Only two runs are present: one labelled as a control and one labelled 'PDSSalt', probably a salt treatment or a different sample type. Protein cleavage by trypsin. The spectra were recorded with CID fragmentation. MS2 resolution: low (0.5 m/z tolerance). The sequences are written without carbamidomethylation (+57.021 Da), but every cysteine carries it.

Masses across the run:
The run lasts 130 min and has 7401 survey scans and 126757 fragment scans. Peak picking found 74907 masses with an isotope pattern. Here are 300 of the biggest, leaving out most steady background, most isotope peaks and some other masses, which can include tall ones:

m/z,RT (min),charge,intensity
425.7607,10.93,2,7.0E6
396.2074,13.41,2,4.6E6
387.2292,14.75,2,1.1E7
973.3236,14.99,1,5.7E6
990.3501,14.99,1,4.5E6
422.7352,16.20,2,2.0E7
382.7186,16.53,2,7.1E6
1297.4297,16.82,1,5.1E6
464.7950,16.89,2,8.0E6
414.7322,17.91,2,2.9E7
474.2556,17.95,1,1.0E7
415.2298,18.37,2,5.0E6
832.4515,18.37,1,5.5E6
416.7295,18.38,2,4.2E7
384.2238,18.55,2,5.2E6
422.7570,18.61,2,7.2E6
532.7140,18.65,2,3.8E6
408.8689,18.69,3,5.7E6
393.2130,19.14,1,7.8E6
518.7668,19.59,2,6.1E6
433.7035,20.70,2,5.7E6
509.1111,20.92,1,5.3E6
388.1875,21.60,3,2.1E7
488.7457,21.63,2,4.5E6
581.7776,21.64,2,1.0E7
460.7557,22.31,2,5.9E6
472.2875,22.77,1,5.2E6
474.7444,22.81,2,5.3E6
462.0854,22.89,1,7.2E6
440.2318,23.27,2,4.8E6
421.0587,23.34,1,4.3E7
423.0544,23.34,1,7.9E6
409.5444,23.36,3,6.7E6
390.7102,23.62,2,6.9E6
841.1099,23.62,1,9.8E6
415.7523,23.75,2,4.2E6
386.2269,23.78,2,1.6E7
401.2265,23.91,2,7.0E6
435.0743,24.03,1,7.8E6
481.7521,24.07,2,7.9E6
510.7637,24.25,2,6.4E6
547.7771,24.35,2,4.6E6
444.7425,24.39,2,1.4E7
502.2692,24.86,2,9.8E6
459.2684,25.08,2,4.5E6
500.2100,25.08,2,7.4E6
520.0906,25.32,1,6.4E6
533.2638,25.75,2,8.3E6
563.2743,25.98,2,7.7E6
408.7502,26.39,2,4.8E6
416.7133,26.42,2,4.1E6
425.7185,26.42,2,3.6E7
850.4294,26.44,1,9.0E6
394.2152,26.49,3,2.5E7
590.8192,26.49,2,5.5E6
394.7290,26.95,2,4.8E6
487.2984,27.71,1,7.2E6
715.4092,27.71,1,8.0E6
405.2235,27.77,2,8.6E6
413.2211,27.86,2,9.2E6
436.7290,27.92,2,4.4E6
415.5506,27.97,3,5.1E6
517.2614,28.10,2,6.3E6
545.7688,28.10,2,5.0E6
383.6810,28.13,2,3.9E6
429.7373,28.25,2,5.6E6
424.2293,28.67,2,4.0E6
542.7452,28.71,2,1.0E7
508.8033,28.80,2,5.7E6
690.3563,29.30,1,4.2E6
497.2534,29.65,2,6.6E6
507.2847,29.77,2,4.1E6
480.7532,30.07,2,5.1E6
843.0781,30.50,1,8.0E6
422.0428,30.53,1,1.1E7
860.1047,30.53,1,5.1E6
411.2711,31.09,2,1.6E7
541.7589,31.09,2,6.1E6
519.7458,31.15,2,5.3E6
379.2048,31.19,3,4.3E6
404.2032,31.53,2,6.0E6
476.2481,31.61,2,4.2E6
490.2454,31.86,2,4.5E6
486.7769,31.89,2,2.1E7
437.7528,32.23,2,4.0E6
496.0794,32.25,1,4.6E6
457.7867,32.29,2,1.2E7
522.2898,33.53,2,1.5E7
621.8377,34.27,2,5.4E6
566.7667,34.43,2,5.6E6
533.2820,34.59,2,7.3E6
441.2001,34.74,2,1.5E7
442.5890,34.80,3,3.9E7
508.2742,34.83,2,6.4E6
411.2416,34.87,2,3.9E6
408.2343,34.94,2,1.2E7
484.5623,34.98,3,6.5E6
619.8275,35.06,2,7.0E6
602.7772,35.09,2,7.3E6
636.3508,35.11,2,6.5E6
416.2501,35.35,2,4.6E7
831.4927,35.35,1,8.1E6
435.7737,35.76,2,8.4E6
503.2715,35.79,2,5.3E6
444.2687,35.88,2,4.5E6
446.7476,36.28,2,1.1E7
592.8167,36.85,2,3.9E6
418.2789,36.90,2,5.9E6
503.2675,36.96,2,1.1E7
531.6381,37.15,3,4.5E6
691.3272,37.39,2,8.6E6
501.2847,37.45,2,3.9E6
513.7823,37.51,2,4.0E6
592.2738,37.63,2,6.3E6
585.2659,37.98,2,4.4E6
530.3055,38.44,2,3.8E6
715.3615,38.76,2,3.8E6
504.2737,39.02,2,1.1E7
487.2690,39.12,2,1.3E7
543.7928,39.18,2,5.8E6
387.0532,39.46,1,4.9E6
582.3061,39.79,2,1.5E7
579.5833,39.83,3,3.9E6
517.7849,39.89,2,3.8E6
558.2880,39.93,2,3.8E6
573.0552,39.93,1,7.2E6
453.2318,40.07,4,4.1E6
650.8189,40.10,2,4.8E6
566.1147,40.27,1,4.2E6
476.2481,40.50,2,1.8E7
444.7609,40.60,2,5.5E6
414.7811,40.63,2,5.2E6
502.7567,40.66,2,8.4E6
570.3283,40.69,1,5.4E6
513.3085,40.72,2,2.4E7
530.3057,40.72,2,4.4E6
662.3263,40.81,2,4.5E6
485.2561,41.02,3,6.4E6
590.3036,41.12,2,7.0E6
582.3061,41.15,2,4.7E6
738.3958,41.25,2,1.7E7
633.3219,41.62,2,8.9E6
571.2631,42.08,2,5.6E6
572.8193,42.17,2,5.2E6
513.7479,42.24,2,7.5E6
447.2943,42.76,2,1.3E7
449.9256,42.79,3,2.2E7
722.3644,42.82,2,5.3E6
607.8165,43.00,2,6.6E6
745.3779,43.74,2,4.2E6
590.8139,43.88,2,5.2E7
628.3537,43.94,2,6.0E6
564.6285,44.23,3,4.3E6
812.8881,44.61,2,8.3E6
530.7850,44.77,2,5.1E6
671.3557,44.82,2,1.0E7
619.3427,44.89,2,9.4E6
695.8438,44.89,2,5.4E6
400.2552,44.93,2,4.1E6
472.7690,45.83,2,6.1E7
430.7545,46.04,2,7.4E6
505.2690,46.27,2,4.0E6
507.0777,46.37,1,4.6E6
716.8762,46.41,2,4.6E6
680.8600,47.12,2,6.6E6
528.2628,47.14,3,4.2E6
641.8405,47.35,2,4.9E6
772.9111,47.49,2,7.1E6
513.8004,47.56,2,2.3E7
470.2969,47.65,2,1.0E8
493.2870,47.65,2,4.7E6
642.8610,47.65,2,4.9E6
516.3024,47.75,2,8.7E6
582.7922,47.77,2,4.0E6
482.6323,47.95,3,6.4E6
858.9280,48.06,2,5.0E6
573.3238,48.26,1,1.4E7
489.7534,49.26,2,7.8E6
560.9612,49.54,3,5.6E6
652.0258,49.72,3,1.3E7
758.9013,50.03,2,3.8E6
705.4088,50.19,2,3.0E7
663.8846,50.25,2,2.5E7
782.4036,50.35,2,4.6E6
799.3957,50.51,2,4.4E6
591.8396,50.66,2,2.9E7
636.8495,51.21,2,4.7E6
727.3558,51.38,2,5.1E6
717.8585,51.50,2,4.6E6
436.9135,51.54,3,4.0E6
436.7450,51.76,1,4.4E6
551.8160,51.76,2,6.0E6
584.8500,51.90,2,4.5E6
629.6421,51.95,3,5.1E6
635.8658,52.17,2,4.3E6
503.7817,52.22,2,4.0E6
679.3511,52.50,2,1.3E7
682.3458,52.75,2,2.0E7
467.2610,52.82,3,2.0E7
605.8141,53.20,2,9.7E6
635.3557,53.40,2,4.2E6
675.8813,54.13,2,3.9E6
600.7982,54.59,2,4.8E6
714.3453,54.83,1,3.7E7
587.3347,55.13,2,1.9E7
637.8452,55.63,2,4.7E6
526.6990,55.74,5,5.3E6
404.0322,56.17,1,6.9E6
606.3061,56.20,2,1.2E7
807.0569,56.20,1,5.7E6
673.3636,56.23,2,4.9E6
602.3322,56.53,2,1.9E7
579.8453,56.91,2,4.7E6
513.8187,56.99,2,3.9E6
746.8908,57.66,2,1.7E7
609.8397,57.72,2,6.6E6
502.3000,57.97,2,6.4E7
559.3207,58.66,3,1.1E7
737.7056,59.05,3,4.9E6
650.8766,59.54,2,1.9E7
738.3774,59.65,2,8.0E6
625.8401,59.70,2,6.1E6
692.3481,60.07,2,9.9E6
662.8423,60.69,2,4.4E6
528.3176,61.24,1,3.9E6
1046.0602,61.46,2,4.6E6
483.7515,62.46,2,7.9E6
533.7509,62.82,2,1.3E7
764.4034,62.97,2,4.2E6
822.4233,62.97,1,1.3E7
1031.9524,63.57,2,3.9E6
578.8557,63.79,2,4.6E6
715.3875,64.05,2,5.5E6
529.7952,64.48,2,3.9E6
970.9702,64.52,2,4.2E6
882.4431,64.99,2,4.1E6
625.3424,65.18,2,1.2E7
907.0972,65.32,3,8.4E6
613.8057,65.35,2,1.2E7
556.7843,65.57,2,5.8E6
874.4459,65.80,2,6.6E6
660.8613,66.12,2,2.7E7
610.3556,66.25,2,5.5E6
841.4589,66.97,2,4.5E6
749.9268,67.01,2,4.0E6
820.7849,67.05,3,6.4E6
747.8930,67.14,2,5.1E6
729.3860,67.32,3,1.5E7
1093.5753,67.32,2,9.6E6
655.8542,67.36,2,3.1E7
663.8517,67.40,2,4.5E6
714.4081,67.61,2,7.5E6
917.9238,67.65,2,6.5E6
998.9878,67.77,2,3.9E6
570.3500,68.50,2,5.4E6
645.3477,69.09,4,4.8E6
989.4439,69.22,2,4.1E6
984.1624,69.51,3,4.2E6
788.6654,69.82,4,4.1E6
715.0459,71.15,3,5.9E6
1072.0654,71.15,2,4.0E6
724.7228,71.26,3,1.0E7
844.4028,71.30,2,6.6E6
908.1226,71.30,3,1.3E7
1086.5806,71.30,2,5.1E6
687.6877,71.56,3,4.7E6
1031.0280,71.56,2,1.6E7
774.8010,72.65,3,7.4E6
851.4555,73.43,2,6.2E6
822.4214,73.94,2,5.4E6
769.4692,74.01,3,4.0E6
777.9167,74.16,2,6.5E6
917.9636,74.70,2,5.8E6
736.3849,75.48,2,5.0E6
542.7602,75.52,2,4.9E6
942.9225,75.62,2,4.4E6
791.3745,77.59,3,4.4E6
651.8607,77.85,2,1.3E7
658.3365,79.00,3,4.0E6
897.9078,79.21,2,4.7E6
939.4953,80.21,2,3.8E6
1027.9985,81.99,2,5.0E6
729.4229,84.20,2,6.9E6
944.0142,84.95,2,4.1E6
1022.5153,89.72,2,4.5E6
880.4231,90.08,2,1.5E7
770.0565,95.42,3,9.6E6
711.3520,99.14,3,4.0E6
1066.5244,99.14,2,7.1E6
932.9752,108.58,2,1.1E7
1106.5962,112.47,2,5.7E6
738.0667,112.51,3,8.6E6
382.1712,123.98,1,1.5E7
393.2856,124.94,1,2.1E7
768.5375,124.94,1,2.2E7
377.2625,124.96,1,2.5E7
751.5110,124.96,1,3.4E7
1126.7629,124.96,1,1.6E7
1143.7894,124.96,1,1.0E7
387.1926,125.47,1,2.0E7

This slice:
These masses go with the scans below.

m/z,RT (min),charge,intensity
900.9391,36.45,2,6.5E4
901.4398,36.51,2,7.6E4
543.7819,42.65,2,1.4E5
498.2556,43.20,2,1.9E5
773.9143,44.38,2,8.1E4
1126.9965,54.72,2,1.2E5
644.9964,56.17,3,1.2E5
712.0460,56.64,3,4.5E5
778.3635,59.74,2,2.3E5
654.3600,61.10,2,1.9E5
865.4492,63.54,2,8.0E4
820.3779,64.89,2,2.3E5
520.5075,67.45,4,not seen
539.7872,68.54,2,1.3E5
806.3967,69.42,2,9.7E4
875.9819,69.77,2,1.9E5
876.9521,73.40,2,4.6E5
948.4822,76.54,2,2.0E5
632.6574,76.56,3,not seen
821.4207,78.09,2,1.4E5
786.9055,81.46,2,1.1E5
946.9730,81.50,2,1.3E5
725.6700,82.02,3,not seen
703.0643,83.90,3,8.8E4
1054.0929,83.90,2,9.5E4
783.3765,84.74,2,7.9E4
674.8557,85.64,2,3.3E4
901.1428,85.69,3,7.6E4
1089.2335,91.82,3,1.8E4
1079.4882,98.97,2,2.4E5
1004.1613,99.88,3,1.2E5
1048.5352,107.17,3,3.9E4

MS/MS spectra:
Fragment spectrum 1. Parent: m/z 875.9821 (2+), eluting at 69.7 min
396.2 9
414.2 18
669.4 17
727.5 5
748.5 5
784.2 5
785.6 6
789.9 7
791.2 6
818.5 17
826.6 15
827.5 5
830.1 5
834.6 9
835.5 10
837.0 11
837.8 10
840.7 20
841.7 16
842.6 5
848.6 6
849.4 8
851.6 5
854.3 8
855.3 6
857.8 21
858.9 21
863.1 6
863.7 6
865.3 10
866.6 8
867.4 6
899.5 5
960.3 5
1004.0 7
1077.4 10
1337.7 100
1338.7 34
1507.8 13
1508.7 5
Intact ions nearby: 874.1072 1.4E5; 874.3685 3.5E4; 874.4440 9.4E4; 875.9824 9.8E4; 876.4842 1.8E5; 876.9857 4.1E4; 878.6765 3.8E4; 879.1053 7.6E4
First choice: TAAGIPLDLDGDVVAVPK
Est. probability: 0.90
Ion assignments:
y13: 1337.7
y13 iso1: 1338.7
b5 or y4: 414.2
y13^2: 669.4
y15 or b16: 1507.8
b5-H2O: 396.2
y16^2: 789.9
y9: 899.5
y7: 727.5

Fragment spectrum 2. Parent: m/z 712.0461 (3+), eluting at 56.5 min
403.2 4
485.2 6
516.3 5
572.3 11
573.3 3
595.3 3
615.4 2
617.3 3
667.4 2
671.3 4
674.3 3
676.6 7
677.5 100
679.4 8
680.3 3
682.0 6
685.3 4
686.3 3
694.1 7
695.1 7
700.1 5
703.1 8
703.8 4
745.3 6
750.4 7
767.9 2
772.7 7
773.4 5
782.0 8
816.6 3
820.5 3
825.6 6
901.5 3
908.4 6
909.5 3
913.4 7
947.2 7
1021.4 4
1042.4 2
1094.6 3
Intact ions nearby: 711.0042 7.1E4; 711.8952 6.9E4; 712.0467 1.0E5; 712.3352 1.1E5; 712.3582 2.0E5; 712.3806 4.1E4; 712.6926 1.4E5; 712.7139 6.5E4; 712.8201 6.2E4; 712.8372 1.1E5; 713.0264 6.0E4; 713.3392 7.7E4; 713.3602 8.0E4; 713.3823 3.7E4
First choice: LQSLAGQHADVLESLSPNVR
Est. probability: 0.90
Ion assignments:
y5: 572.3
b15^2: 782.0
y4: 485.2
b13^2: 682.0
y6: 685.3
b10: 1021.4
y5 iso1: 573.3
b12^2: 617.3
y8: 901.5
y6-H2O: 667.4

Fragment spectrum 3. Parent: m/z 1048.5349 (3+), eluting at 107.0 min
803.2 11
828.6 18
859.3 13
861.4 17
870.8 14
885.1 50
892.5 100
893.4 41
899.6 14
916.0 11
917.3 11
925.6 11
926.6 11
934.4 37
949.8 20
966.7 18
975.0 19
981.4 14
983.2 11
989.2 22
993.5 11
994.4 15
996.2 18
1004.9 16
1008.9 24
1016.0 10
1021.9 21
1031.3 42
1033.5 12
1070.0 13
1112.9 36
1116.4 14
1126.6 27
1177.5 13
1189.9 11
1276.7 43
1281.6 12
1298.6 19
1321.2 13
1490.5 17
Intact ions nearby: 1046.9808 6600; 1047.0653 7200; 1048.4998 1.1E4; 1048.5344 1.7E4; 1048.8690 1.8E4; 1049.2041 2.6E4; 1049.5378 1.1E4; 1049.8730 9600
First choice: YAAIFNFGDSLVDAGNLVVDGIPEYLATAK
Est. probability: 0.60
Other candidates: anything else [0.40]
Ion assignments:
y8: 892.5
b17^2: 885.1
y12: 1276.7
y8 iso1: 893.4
b18^2: 934.4
b22^2: 1126.6
b12: 1298.6
b19-H2O^2: 975.0
b16^2: 828.6
b9-H2O: 981.4
b25^2: 1321.2
b21^2: 1070.0
y11: 1177.5
b12-NH3: 1281.6
b18-H2O^2: 925.6

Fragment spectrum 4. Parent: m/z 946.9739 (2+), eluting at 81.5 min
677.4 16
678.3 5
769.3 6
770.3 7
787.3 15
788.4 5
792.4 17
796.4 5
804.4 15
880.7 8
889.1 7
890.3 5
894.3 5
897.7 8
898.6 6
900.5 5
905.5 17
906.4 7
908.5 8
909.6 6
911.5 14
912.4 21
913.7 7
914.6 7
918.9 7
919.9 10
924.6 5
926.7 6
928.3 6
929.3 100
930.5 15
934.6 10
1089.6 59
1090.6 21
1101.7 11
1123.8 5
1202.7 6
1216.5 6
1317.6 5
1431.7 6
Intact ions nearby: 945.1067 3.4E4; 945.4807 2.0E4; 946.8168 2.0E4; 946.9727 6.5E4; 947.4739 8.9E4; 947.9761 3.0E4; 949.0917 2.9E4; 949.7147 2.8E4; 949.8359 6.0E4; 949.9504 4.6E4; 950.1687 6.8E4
First choice: SNFLNDLPSLDPELYR
Est. probability: 0.90
Ion assignments:
y9: 1089.6
y9 iso1: 1090.6
y7: 905.5
y6: 792.4
y5: 677.4
b7-NH3: 787.3
b7: 804.4
b10: 1101.7
y7 iso1: 906.4
y10: 1202.7
b11: 1216.5
y12: 1431.7
y5 iso1: 678.3
y11: 1317.6
b7-NH3 iso1: 788.4

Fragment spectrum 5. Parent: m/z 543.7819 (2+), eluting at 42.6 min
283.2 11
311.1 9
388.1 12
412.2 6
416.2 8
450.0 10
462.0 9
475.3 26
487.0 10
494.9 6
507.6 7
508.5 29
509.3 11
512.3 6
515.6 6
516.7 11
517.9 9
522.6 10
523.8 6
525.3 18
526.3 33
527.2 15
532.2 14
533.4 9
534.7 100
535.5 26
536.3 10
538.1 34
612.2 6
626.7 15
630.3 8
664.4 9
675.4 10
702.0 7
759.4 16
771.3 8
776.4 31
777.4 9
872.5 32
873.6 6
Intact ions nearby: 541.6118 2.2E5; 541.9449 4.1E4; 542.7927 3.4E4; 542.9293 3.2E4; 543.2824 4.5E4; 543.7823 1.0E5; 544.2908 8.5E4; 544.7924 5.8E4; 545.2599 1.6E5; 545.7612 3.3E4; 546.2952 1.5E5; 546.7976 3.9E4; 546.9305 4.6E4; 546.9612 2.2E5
First choice: FYTSISGVGR
Est. probability: 0.90
Ion assignments:
precursor-H2O^2: 534.7
y8: 776.4
y5: 475.3
y8-NH3: 759.4
y4: 388.1
a2: 283.2
y7: 675.4
b2: 311.1
y8 iso1: 777.4
b3: 412.2
b5: 612.2

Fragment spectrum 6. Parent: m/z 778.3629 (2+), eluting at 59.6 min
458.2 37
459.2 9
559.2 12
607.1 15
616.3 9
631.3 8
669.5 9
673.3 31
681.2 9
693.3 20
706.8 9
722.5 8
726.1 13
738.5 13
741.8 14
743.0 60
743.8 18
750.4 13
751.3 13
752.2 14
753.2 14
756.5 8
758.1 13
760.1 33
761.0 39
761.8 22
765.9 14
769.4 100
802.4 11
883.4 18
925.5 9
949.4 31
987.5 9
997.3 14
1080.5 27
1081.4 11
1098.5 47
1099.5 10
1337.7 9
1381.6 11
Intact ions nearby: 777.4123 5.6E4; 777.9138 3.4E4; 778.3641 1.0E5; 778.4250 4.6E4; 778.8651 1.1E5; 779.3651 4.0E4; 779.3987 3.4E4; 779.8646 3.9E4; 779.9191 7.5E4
First choice: GIYCIFEGGTPDAR
Est. probability: 0.99
Ion assignments:
precursor-H2O^2: 769.4
b10: 1098.5
y4: 458.2
y7: 673.3
y9: 949.4
b10-H2O: 1080.5
y12^2: 693.3
b7: 883.4
b5: 607.1
b9: 997.3
y5: 559.2
b10-H2O iso1: 1081.4
b13: 1381.6
y8: 802.4
b10 iso1: 1099.5
y6: 616.3
y4 iso1: 459.2

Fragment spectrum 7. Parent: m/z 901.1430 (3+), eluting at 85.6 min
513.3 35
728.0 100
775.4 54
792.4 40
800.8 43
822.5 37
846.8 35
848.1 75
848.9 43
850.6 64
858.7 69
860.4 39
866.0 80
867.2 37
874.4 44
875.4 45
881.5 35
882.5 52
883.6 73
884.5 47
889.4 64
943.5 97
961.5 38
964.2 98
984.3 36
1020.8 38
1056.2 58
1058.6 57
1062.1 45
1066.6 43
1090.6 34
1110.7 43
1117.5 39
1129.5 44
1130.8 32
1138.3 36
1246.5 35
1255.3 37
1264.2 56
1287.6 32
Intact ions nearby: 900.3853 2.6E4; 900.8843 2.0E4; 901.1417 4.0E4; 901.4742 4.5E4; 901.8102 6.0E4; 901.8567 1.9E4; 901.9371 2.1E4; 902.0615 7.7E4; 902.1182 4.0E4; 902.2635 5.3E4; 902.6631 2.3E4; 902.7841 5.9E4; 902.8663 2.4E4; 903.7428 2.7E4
First choice: NLYTVAINLVQSQQADPASTAEVLR
Est. probability: 0.90
Ion assignments:
y18^2 or b18^2: 964.2
y9: 943.5
b8: 889.4
y16^2: 850.6
y20^2: 1056.2
y10: 1058.6
b24^2: 1264.2
y7 or b7: 775.4
y11: 1129.5
y15^2: 800.8
y19^2: 1020.8
b15^2: 822.5

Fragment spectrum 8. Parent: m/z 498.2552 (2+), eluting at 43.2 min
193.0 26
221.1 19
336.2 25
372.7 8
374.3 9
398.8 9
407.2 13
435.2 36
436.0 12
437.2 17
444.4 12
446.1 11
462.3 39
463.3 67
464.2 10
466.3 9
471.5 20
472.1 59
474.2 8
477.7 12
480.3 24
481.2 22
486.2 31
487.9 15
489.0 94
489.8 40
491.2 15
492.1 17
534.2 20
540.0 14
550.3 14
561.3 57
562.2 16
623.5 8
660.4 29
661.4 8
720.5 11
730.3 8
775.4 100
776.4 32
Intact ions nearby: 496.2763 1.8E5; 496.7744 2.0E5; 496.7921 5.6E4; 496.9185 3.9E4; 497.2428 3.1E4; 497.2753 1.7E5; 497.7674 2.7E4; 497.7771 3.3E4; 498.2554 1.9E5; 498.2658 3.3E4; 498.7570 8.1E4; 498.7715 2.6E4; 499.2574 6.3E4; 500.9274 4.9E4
First choice: GYDVVDSIK
Est. probability: 0.99
Ion assignments:
y7: 775.4
precursor-H2O^2: 489.0
y5: 561.3
y4: 462.3
b4: 435.2
y7 iso1: 776.4
y6: 660.4
a2: 193.0
b3: 336.2
b5: 534.2
b2: 221.1
y5 iso1: 562.2
a4: 407.2
b4 iso1: 436.0
y6 iso1: 661.4

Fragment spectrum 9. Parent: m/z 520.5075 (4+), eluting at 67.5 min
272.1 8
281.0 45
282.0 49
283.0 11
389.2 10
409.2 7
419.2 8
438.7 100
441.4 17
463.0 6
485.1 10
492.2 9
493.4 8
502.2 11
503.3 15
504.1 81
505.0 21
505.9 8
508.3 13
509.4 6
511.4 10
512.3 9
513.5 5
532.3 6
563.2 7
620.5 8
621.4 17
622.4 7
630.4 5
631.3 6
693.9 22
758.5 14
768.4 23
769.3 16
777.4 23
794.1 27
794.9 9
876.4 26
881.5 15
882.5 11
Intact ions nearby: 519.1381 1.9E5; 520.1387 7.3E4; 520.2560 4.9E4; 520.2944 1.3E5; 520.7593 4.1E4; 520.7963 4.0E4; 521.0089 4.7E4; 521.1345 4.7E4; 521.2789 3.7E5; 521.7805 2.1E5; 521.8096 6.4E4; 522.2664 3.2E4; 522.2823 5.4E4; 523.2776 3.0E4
First choice: HQLLAEFDELFESDKEK picked at isotope +1
Est. probability: 0.55
Other candidates: anything else [0.45]
Ion assignments:
b5^2: 282.0
y13^2: 794.1
y11^2: 693.9
y12^2: 758.5
y4-NH3: 502.2
b4: 492.2
y10^2: 620.5
y11^3: 463.0

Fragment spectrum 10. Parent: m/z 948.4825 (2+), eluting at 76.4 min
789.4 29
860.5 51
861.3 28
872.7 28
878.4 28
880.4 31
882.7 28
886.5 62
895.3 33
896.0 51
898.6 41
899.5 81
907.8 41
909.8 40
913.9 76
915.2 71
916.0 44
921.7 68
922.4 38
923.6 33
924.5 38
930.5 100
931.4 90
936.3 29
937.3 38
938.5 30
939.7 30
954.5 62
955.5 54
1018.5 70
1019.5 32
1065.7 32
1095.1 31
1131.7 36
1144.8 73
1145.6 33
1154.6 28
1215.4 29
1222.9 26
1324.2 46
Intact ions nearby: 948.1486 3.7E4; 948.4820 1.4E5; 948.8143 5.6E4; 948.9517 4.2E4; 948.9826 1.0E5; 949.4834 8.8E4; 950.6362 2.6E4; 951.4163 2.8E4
First choice: FENTSDALSAATLLIDSK
Est. probability: 0.60
Other candidates: FENTSDALSAATLIIDSK [0.30]
Leucine and isoleucine cannot be told apart here.
Ion assignments (top candidate):
y10: 1018.5
y8: 860.5
y11: 1131.7
y10 iso1: 1019.5
precursor-H2O^2: 939.7
y7: 789.4
b8: 878.4

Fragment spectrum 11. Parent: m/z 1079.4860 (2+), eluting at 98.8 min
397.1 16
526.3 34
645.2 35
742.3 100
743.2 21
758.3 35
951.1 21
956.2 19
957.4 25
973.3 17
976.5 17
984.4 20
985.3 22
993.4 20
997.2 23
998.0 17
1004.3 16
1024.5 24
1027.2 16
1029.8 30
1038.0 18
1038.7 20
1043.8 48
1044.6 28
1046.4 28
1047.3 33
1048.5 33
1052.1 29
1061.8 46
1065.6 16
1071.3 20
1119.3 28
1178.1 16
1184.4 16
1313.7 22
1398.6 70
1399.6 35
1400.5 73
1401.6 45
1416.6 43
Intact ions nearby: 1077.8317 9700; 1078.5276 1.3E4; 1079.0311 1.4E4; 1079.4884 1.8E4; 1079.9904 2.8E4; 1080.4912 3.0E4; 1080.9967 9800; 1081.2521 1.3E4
First choice: (pyro)-QAFDEAISELDTLSEESYK
Est. probability: 0.99
Ion assignments:
y6: 742.3
y12: 1400.5
b13-H2O: 1398.6
y12 iso1: 1401.6
b13: 1416.6
b7: 758.3
b13-H2O iso1: 1399.6
b6: 645.2
y4: 526.3
b9-NH3: 957.4
y11: 1313.7
y6 iso1: 743.2
y8 or b9-H2O: 956.2
b11-H2O or y10: 1184.4
y3: 397.1

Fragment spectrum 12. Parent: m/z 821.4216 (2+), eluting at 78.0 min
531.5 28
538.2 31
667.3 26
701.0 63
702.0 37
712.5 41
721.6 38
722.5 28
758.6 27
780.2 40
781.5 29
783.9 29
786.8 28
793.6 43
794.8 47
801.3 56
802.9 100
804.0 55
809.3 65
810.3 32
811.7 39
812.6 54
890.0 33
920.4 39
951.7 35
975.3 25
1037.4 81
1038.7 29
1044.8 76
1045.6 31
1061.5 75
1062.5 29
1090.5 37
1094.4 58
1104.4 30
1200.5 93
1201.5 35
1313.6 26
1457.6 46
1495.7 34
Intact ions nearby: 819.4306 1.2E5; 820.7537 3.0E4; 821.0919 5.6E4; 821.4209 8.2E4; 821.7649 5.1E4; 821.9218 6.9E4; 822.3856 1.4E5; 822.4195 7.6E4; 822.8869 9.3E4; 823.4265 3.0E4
First choice: LSQLYEQIEDYLK
Est. probability: 0.99
Ion assignments:
y9: 1200.5
y8: 1037.4
precursor-H2O^2: 812.6
y6: 780.2
y11^2: 721.6
y9 iso1: 1201.5
b12: 1495.7
y4: 538.2
b9: 1104.4
y5: 667.3
y10: 1313.6
b8: 975.3

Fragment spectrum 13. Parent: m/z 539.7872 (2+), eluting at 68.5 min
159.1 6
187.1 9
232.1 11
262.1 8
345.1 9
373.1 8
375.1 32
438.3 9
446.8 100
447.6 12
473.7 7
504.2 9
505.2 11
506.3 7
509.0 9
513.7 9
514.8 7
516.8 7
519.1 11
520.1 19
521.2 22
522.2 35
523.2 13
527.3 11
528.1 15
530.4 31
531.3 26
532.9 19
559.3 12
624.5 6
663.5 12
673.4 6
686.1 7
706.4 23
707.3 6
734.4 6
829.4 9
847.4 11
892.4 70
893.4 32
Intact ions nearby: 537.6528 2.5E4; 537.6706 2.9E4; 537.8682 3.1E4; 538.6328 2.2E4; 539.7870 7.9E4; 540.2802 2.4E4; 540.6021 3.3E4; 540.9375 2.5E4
First choice: SVWFDVIGR
Est. probability: 0.99
Ion assignments:
y7^2: 446.8
y7: 892.4
y7 iso1: 893.4
precursor-H2O^2: 530.4
y6: 706.4
b4: 520.1
y5: 559.3
y2: 232.1
b7: 847.4
y3 or a3: 345.1
b7-H2O: 829.4
b2: 187.1
b3: 373.1
b6: 734.4
y6 iso1: 707.3

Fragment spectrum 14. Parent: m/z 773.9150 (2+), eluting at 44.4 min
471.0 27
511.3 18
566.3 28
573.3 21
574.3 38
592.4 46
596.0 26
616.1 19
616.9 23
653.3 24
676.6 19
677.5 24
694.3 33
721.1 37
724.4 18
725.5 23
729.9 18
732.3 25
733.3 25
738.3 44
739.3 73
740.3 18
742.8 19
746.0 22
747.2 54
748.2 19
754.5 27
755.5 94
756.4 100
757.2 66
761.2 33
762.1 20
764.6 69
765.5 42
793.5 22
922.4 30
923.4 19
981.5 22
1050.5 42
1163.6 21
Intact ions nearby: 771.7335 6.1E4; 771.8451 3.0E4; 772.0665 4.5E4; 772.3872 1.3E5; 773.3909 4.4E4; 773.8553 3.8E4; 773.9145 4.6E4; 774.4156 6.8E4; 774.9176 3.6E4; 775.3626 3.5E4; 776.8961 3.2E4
First choice: LQAALQEVQQQYK
Est. probability: 0.99
Ion assignments:
precursor-H2O^2: 764.6
y8: 1050.5
y5: 694.3
y7: 922.4
y4: 566.3
b7: 754.5
y11^2: 653.3
y6: 793.5
b9: 981.5
y9: 1163.6
y7 iso1: 923.4

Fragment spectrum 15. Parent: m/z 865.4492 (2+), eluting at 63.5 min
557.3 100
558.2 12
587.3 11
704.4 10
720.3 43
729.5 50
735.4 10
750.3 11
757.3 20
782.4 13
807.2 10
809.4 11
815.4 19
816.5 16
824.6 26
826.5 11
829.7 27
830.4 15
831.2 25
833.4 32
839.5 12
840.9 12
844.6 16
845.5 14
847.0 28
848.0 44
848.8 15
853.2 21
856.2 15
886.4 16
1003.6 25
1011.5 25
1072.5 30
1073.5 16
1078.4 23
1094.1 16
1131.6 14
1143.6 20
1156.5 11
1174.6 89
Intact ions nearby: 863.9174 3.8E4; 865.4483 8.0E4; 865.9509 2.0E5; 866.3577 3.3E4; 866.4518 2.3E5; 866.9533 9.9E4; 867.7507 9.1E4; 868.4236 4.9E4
First choice: LFVGGLAWATDDHSLK
Est. probability: 0.90
Ion assignments:
y9: 1072.5
y10: 1143.6
y7: 815.4
b8: 844.6
y8: 886.4
y9 iso1: 1073.5
b11: 1131.6
b8-H2O: 826.5
b6: 587.3
y14^2: 735.4

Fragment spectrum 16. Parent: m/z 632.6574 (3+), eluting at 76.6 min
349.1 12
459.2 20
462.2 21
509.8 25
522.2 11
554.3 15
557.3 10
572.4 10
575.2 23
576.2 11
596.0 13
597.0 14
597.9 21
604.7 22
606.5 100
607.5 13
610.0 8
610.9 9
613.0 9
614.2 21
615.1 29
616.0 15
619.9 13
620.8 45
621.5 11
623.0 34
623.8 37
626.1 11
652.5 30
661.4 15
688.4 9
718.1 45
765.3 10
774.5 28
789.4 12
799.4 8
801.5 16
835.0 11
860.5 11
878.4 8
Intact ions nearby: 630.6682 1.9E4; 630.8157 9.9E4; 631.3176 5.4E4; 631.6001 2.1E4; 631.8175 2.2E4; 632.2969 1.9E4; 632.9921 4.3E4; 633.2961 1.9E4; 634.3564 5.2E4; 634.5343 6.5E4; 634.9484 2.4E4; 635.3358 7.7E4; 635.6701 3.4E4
First choice: FENTSDALSAATLLIDSK
Est. probability: 0.60
Other candidates: FENTSDALSAATLIIDSK [0.30]
Leucine and isoleucine cannot be told apart here.
Ion assignments (top candidate):
b14^2: 718.1
b13-H2O^2: 652.5
b15^2: 774.5
y10^2 or b10-H2O^2: 509.8
y5: 575.2
b12^2: 604.7
y4: 462.2
b11^2: 554.3
b13^2: 661.4
y3: 349.1
y7: 789.4
y5 iso1: 576.2
y8: 860.5
y5-H2O or y11-H2O^2: 557.3
b7: 765.3
y6: 688.4
b8: 878.4

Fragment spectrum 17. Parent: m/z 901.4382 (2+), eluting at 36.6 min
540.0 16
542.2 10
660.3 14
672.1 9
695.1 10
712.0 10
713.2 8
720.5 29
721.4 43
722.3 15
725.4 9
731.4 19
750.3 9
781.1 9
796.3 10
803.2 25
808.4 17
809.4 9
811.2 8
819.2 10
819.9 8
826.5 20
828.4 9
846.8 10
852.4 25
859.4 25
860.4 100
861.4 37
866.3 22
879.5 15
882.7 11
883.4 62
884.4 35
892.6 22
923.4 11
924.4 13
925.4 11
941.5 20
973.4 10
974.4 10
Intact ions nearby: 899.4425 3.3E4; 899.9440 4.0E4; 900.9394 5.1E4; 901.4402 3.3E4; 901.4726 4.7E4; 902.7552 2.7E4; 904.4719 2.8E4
First choice: AVGAAENNTLPSEATAER picked at isotope +1
Est. probability: 0.60
Other candidates: anything else [0.40]
Ion assignments:
y8: 860.4
y8 iso1: 861.4
b10: 941.5
b10-NH3: 924.4
b10-H2O: 923.4
y9: 973.4
b9: 828.4
b9-NH3: 811.2

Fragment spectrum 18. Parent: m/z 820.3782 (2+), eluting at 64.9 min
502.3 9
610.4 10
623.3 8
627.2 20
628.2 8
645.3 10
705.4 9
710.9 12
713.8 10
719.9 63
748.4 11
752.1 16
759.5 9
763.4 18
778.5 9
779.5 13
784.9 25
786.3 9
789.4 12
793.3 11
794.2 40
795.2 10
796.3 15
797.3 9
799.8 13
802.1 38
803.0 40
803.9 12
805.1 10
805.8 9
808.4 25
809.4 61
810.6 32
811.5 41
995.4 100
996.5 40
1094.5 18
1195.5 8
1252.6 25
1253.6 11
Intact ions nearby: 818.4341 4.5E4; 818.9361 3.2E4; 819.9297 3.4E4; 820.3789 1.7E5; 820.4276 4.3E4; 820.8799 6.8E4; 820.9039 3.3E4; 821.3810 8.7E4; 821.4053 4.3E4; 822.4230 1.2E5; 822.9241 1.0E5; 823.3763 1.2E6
First choice: NSWGTVWGEDGYIR
Est. probability: 0.99
Ion assignments:
y8: 995.4
y12^2: 719.9
y7: 809.4
precursor-H2O^2: 811.5
y8 iso1: 996.5
y7 iso1: 810.6
y11: 1252.6
b6-H2O: 627.2
y13^2: 763.4
y9: 1094.5
y11 iso1: 1253.6
b6: 645.3
y10: 1195.5
y5: 623.3

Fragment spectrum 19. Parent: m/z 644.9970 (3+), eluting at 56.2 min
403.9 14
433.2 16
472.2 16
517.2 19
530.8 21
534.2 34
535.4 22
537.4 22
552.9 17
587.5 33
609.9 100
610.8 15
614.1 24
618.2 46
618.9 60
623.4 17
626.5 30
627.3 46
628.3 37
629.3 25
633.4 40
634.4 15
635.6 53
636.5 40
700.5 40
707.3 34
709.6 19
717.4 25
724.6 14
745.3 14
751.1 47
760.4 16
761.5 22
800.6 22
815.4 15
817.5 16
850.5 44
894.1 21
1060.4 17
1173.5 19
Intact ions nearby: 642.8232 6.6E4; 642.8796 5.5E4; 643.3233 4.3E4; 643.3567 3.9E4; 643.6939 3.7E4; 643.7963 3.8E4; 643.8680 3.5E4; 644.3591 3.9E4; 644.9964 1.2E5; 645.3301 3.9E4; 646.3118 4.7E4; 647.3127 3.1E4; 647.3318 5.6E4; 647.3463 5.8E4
First choice: VAESEEETAGGLLLTQASK
Est. probability: 0.90
Ion assignments:
b15^2: 751.1
b6-H2O: 627.3
b17^2: 850.5
b14^2: 700.5
y5: 534.2
b12^2: 587.5
b18^2: 894.1
b11^2: 530.8
y5-NH3: 517.2
y14^2: 709.6
b12: 1173.5
b11: 1060.4
y4: 433.2
y16^2: 817.5
y7: 760.4

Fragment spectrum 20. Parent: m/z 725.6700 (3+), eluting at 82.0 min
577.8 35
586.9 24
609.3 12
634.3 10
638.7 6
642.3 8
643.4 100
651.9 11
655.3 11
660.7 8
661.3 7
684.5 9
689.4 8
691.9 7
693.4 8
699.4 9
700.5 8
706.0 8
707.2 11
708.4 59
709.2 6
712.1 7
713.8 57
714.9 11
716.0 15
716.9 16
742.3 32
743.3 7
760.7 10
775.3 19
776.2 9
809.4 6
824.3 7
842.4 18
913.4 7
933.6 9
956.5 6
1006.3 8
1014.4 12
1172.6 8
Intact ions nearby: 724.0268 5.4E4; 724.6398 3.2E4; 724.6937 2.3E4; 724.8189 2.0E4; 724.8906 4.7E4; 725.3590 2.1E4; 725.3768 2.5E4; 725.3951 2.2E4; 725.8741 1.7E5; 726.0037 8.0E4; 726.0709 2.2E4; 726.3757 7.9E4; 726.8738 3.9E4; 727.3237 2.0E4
First choice: QAFDEAISELDTLSEESYK
Est. probability: 0.60
Other candidates: anything else [0.40]
Ion assignments:
b13-H2O^2: 708.4
y6: 742.3
b7: 775.3
b12-H2O^2: 651.9
y5: 655.3
b14^2: 760.7
a6: 634.3
b17^2: 933.6
b7 iso1: 776.2
y6 iso1: 743.3
y12-H2O^2: 691.9
y8: 956.5

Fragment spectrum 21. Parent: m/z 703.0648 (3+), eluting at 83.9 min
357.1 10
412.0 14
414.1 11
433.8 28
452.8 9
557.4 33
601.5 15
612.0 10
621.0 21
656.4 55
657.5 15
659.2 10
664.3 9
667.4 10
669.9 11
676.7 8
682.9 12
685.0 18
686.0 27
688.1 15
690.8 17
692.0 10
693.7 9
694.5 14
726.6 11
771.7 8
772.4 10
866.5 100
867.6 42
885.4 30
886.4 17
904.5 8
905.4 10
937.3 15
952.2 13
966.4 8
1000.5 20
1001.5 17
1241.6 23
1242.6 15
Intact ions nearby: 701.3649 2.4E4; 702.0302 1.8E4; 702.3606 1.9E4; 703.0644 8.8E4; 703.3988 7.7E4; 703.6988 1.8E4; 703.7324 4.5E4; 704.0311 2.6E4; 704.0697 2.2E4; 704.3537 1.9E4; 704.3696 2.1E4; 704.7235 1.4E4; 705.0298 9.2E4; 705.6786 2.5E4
First choice: YAPPTELLDLQPLPVTALR
Est. probability: 0.90
Ion assignments:
y8: 866.5
y6: 656.4
y8 iso1: 867.6
b10^2: 557.4
b8: 885.4
y8^2: 433.8
b11: 1241.6
b9: 1000.5
b8 iso1: 886.4
y17^2: 937.3
y6 iso1: 657.5
b11 iso1: 1242.6
b13^2: 726.6
b12^2: 669.9
y11^2: 612.0
b7: 772.4
b6: 659.2

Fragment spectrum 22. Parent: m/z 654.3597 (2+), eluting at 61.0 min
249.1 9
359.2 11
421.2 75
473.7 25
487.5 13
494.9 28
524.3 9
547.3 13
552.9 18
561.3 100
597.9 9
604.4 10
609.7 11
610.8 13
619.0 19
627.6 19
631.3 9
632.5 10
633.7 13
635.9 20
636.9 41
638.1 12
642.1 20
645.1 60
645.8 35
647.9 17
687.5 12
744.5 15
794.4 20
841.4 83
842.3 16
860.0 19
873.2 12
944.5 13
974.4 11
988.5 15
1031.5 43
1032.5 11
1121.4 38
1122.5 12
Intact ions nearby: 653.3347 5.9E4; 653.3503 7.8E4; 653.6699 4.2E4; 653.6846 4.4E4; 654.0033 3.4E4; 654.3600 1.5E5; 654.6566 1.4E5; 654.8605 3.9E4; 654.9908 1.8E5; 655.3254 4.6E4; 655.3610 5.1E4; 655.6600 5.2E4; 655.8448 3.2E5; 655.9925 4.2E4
First choice: LYSGNLGMIALR
Est. probability: 0.99
Ion assignments:
b4: 421.2
precursor-H2O^2: 645.1
y10: 1031.5
y9: 944.5
b7-H2O: 687.5
y10 iso1: 1032.5
y3: 359.2
y11^2: 597.9
b6-NH3: 631.3
a2: 249.1

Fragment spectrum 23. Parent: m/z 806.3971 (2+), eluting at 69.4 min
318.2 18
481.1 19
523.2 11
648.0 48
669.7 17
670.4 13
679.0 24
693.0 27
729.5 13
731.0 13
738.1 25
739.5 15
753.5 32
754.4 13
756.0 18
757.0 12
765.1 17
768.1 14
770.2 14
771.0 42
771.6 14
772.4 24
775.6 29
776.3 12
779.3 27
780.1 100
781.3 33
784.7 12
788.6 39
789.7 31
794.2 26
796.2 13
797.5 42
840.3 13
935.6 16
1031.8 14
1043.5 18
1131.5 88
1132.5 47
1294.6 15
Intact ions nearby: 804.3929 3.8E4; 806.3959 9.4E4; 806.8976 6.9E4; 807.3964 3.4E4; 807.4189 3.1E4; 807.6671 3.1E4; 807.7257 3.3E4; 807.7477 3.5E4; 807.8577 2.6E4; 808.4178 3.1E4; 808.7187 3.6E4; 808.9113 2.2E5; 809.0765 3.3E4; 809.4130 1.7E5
First choice: MWYPVYSPLVNDK
Est. probability: 0.90
Ion assignments:
y10: 1131.5
y11^2: 648.0
y10 iso1: 1132.5
precursor-H2O^2: 797.5
y7: 772.4
b3: 481.1
b2: 318.2
y8: 935.6
y11: 1294.6
b6: 840.3

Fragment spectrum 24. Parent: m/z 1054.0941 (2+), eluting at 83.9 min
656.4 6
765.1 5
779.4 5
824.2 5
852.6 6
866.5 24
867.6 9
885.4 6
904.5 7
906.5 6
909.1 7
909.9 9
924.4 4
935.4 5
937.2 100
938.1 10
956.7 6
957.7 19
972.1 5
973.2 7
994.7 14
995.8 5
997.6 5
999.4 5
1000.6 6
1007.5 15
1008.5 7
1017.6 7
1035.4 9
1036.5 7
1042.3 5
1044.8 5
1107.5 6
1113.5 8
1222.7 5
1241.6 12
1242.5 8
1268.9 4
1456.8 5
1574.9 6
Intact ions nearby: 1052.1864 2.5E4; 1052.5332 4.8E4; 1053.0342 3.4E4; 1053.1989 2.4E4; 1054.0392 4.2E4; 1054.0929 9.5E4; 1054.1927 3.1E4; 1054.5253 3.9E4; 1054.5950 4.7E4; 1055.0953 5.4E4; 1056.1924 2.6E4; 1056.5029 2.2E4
The same neutral mass as scan 21, in a different charge state and at about the same time. The peaks in common include scan 21's b8, b9, b11, y6, y8 and y17^2.
First choice: YAPPTELLDLQPLPVTALR
Est. probability: 0.90
Ion assignments:
y17^2: 937.2
y8: 866.5
y9: 994.7
b11: 1241.6
y8 iso1: 867.6
b11 iso1: 1242.5
b10: 1113.5
b9: 1000.6
b8: 885.4
y10: 1107.5
y6: 656.4
y9 iso1: 995.8
y11: 1222.7

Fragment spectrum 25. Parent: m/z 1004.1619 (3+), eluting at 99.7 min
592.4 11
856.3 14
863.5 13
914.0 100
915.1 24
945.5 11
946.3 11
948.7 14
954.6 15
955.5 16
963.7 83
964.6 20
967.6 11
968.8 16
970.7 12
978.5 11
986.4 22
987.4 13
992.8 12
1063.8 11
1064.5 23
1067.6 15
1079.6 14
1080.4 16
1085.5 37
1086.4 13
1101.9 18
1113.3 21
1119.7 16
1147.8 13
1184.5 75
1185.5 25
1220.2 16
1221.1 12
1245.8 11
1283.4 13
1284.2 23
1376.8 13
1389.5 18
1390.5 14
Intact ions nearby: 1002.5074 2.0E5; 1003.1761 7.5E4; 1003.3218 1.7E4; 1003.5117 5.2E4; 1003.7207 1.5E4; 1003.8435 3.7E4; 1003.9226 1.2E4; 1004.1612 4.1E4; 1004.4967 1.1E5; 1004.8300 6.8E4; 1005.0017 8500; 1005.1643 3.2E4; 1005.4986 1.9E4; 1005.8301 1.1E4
First choice: ASENGDLVEAVVPFMGESVTDGTLANFLK
Est. probability: 0.90
Ion assignments:
y17^2: 914.0
y18^2: 963.7
b12: 1184.5
b11: 1085.5
b12 iso1: 1185.5
b10: 986.4
y21^2: 1113.3
y18-H2O^2: 954.6
y10: 1079.6
b10 iso1: 987.4
b11 iso1: 1086.4
y8: 863.5
y5: 592.4
b25^2: 1245.8
y9: 978.5

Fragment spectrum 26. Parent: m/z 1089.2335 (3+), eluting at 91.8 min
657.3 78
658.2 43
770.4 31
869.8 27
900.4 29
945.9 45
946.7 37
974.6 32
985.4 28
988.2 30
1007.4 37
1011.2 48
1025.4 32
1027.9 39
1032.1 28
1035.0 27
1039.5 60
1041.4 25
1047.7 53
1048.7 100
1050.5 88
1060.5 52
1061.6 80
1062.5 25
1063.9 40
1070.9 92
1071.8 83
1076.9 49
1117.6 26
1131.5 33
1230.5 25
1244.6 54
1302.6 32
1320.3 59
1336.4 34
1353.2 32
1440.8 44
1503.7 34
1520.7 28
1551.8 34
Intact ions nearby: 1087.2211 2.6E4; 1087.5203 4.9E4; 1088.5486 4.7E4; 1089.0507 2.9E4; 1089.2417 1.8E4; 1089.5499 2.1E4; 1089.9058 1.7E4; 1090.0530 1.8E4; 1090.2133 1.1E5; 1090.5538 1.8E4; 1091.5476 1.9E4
First choice: GNILEVGPENADQVTLSSPVLNEGELESLLK picked at isotope +1
Est. probability: 0.60
Other candidates: anything else [0.40]
Ion assignments:
y25^2: 1320.3
y11: 1244.6
b20^2: 1011.2
y13: 1440.8
b29^2: 1503.7
y10: 1131.5
b15-NH3: 1520.7
b17^2: 869.8

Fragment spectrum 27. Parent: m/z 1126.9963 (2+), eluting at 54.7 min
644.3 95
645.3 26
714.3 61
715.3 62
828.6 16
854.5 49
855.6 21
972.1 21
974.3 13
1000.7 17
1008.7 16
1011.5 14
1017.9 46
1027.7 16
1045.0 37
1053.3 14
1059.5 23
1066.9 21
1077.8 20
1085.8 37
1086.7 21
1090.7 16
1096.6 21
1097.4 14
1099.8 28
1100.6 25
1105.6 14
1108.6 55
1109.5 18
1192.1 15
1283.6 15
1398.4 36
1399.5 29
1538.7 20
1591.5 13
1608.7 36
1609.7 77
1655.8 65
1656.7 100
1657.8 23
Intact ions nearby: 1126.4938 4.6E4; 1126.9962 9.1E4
First choice: SMSYQPCDQEGDPLPGTELK picked at isotope +1
Est. probability: 0.90
Ion assignments:
y6: 644.3
y15: 1655.8
y8: 854.5
y18^2: 1017.9
b12 or y13: 1398.4
b14: 1608.7
y6 iso1: 645.3
y8 iso1: 855.6
y15^2: 828.6
y18-H2O^2 or y10-H2O: 1008.7
y12 or b11: 1283.6
y17^2: 974.3
b14-NH3: 1591.5

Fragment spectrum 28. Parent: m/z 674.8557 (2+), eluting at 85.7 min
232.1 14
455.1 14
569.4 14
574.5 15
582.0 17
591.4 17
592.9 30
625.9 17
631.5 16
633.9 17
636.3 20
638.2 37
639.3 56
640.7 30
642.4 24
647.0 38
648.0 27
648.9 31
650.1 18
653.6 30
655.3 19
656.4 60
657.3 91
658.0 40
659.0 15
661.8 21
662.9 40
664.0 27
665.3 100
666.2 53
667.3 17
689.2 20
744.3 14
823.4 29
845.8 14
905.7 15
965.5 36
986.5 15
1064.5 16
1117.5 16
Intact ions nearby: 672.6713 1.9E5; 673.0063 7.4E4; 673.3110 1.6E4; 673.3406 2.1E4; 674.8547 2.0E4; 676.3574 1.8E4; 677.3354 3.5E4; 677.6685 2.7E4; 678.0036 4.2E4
First choice: GGGLVAAFAELMGR
Est. probability: 0.99
Ion assignments:
y9: 965.5
y7: 823.4
b8-H2O: 655.3
y10: 1064.5
b12: 1117.5
b11: 986.5
y2: 232.1
b9: 744.3
b6: 455.1

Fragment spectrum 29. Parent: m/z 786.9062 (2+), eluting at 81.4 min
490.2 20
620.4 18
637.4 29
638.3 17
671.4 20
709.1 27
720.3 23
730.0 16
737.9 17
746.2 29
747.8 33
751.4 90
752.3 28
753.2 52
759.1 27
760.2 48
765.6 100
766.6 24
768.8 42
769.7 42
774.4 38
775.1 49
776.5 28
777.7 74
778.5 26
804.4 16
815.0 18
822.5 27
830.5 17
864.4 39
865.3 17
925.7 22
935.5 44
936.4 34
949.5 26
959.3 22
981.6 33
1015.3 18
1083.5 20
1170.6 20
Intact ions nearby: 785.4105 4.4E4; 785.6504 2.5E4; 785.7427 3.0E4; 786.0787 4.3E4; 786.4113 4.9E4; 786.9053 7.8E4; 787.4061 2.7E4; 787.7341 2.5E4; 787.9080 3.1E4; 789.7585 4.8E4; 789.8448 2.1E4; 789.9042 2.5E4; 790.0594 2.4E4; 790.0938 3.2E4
First choice: FFTELALNFSDIR
Est. probability: 0.99
Ion assignments:
y6: 751.4
precursor-H2O^2: 777.7
y8: 935.5
y7: 864.4
y5: 637.4
y6 iso1: 752.3
b7: 822.5
b10: 1170.6
b9: 1083.5
y4: 490.2
b5-H2O: 620.4
y7 iso1: 865.3
b5: 638.3
b7-H2O: 804.4

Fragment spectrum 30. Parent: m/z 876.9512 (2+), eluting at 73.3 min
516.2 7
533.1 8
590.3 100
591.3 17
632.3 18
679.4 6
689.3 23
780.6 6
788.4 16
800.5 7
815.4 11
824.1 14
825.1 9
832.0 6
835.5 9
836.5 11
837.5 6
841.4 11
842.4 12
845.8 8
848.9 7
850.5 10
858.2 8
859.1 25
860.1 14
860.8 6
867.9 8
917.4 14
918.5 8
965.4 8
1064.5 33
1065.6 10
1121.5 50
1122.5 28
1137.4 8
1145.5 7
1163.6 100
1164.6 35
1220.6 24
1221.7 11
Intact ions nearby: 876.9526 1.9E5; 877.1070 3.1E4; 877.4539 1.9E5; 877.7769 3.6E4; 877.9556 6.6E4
First choice: SGFQIVGFEVVPCSVK
Est. probability: 0.90
Ion assignments:
y5: 590.3
b11: 1163.6
y10: 1121.5
b11 iso1: 1164.6
y9: 1064.5
y10 iso1: 1122.5
y11: 1220.6
y6 or b7: 689.3
b6: 632.3
y5 iso1: 591.3
y7: 788.4
y8: 917.4
b8: 836.5
y11 iso1: 1221.7
y9 iso1: 1065.6
b9: 965.4
y8 iso1: 918.5
precursor-H2O^2: 867.9
b5: 533.1
b11-H2O: 1145.5
b5-NH3: 516.2
b8 iso1: 837.5

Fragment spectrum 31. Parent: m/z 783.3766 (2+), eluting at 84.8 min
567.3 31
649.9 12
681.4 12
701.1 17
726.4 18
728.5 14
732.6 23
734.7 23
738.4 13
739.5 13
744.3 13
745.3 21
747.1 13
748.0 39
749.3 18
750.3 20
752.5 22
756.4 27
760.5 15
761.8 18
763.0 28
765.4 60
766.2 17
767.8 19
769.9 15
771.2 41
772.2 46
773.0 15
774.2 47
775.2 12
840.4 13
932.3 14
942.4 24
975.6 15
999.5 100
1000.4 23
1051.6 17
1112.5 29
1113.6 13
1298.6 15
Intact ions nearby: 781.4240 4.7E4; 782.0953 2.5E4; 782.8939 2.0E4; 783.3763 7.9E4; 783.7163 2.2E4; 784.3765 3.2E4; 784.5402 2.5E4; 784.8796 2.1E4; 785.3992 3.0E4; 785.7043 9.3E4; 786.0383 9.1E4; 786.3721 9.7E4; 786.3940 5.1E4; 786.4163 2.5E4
First choice: GPIWLGTDWDMFK
Est. probability: 0.90
Ion assignments:
y8: 999.5
precursor-H2O^2: 774.2
b5: 567.3
y9: 1112.5
y7: 942.4
y8 iso1: 1000.4
y5: 726.4
y10: 1298.6
b8: 840.4
y9 iso1: 1113.6
y10^2: 649.9

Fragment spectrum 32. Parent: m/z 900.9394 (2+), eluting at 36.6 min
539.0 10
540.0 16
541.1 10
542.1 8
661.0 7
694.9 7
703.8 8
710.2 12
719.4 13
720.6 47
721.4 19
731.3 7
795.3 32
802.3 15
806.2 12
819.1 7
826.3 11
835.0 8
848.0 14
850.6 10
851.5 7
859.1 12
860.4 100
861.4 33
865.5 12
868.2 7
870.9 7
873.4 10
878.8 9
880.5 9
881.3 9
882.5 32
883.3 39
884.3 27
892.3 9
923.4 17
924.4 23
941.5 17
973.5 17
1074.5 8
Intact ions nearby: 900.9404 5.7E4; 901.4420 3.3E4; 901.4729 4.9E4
First choice: AVGAAENNTLPSEATAER
Est. probability: 0.60
Other candidates: anything else [0.40]
Ion assignments:
y8: 860.4
y8 iso1: 861.4
b10-NH3: 924.4
b10-H2O: 923.4
b10: 941.5
y9: 973.5
y17^2: 865.5
b8-NH3: 710.2
y10: 1074.5

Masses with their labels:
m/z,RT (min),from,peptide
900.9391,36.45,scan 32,AVGAAENNTLPSEATAER (uncertain)
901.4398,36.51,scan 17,AVGAAENNTLPSEATAER picked at isotope +1 (uncertain)
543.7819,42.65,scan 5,FYTSISGVGR
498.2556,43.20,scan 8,GYDVVDSIK
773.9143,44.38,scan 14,LQAALQEVQQQYK
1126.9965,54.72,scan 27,SMSYQPCDQEGDPLPGTELK picked at isotope +1
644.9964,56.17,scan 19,VAESEEETAGGLLLTQASK
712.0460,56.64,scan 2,LQSLAGQHADVLESLSPNVR
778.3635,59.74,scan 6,GIYCIFEGGTPDAR
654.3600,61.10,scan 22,LYSGNLGMIALR
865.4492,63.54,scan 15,LFVGGLAWATDDHSLK
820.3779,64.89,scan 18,NSWGTVWGEDGYIR
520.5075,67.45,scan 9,HQLLAEFDELFESDKEK picked at isotope +1 (uncertain)
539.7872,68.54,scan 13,SVWFDVIGR
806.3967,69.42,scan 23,MWYPVYSPLVNDK
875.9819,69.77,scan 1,TAAGIPLDLDGDVVAVPK
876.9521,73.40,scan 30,SGFQIVGFEVVPCSVK
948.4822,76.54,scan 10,FENTSDALSAATLLIDSK (I or L uncertain)
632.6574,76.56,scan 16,FENTSDALSAATLLIDSK (I or L uncertain)
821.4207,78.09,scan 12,LSQLYEQIEDYLK
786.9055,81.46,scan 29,FFTELALNFSDIR
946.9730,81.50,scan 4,SNFLNDLPSLDPELYR
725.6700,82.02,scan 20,QAFDEAISELDTLSEESYK (uncertain)
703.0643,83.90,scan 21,YAPPTELLDLQPLPVTALR
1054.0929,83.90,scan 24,YAPPTELLDLQPLPVTALR
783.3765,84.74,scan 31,GPIWLGTDWDMFK
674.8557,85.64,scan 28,GGGLVAAFAELMGR
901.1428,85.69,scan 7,NLYTVAINLVQSQQADPASTAEVLR
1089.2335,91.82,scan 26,GNILEVGPENADQVTLSSPVLNEGELESLLK picked at isotope +1 (uncertain)
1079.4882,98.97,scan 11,(pyro)-QAFDEAISELDTLSEESYK
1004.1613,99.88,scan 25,ASENGDLVEAVVPFMGESVTDGTLANFLK
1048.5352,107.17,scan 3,YAAIFNFGDSLVDAGNLVVDGIPEYLATAK (uncertain)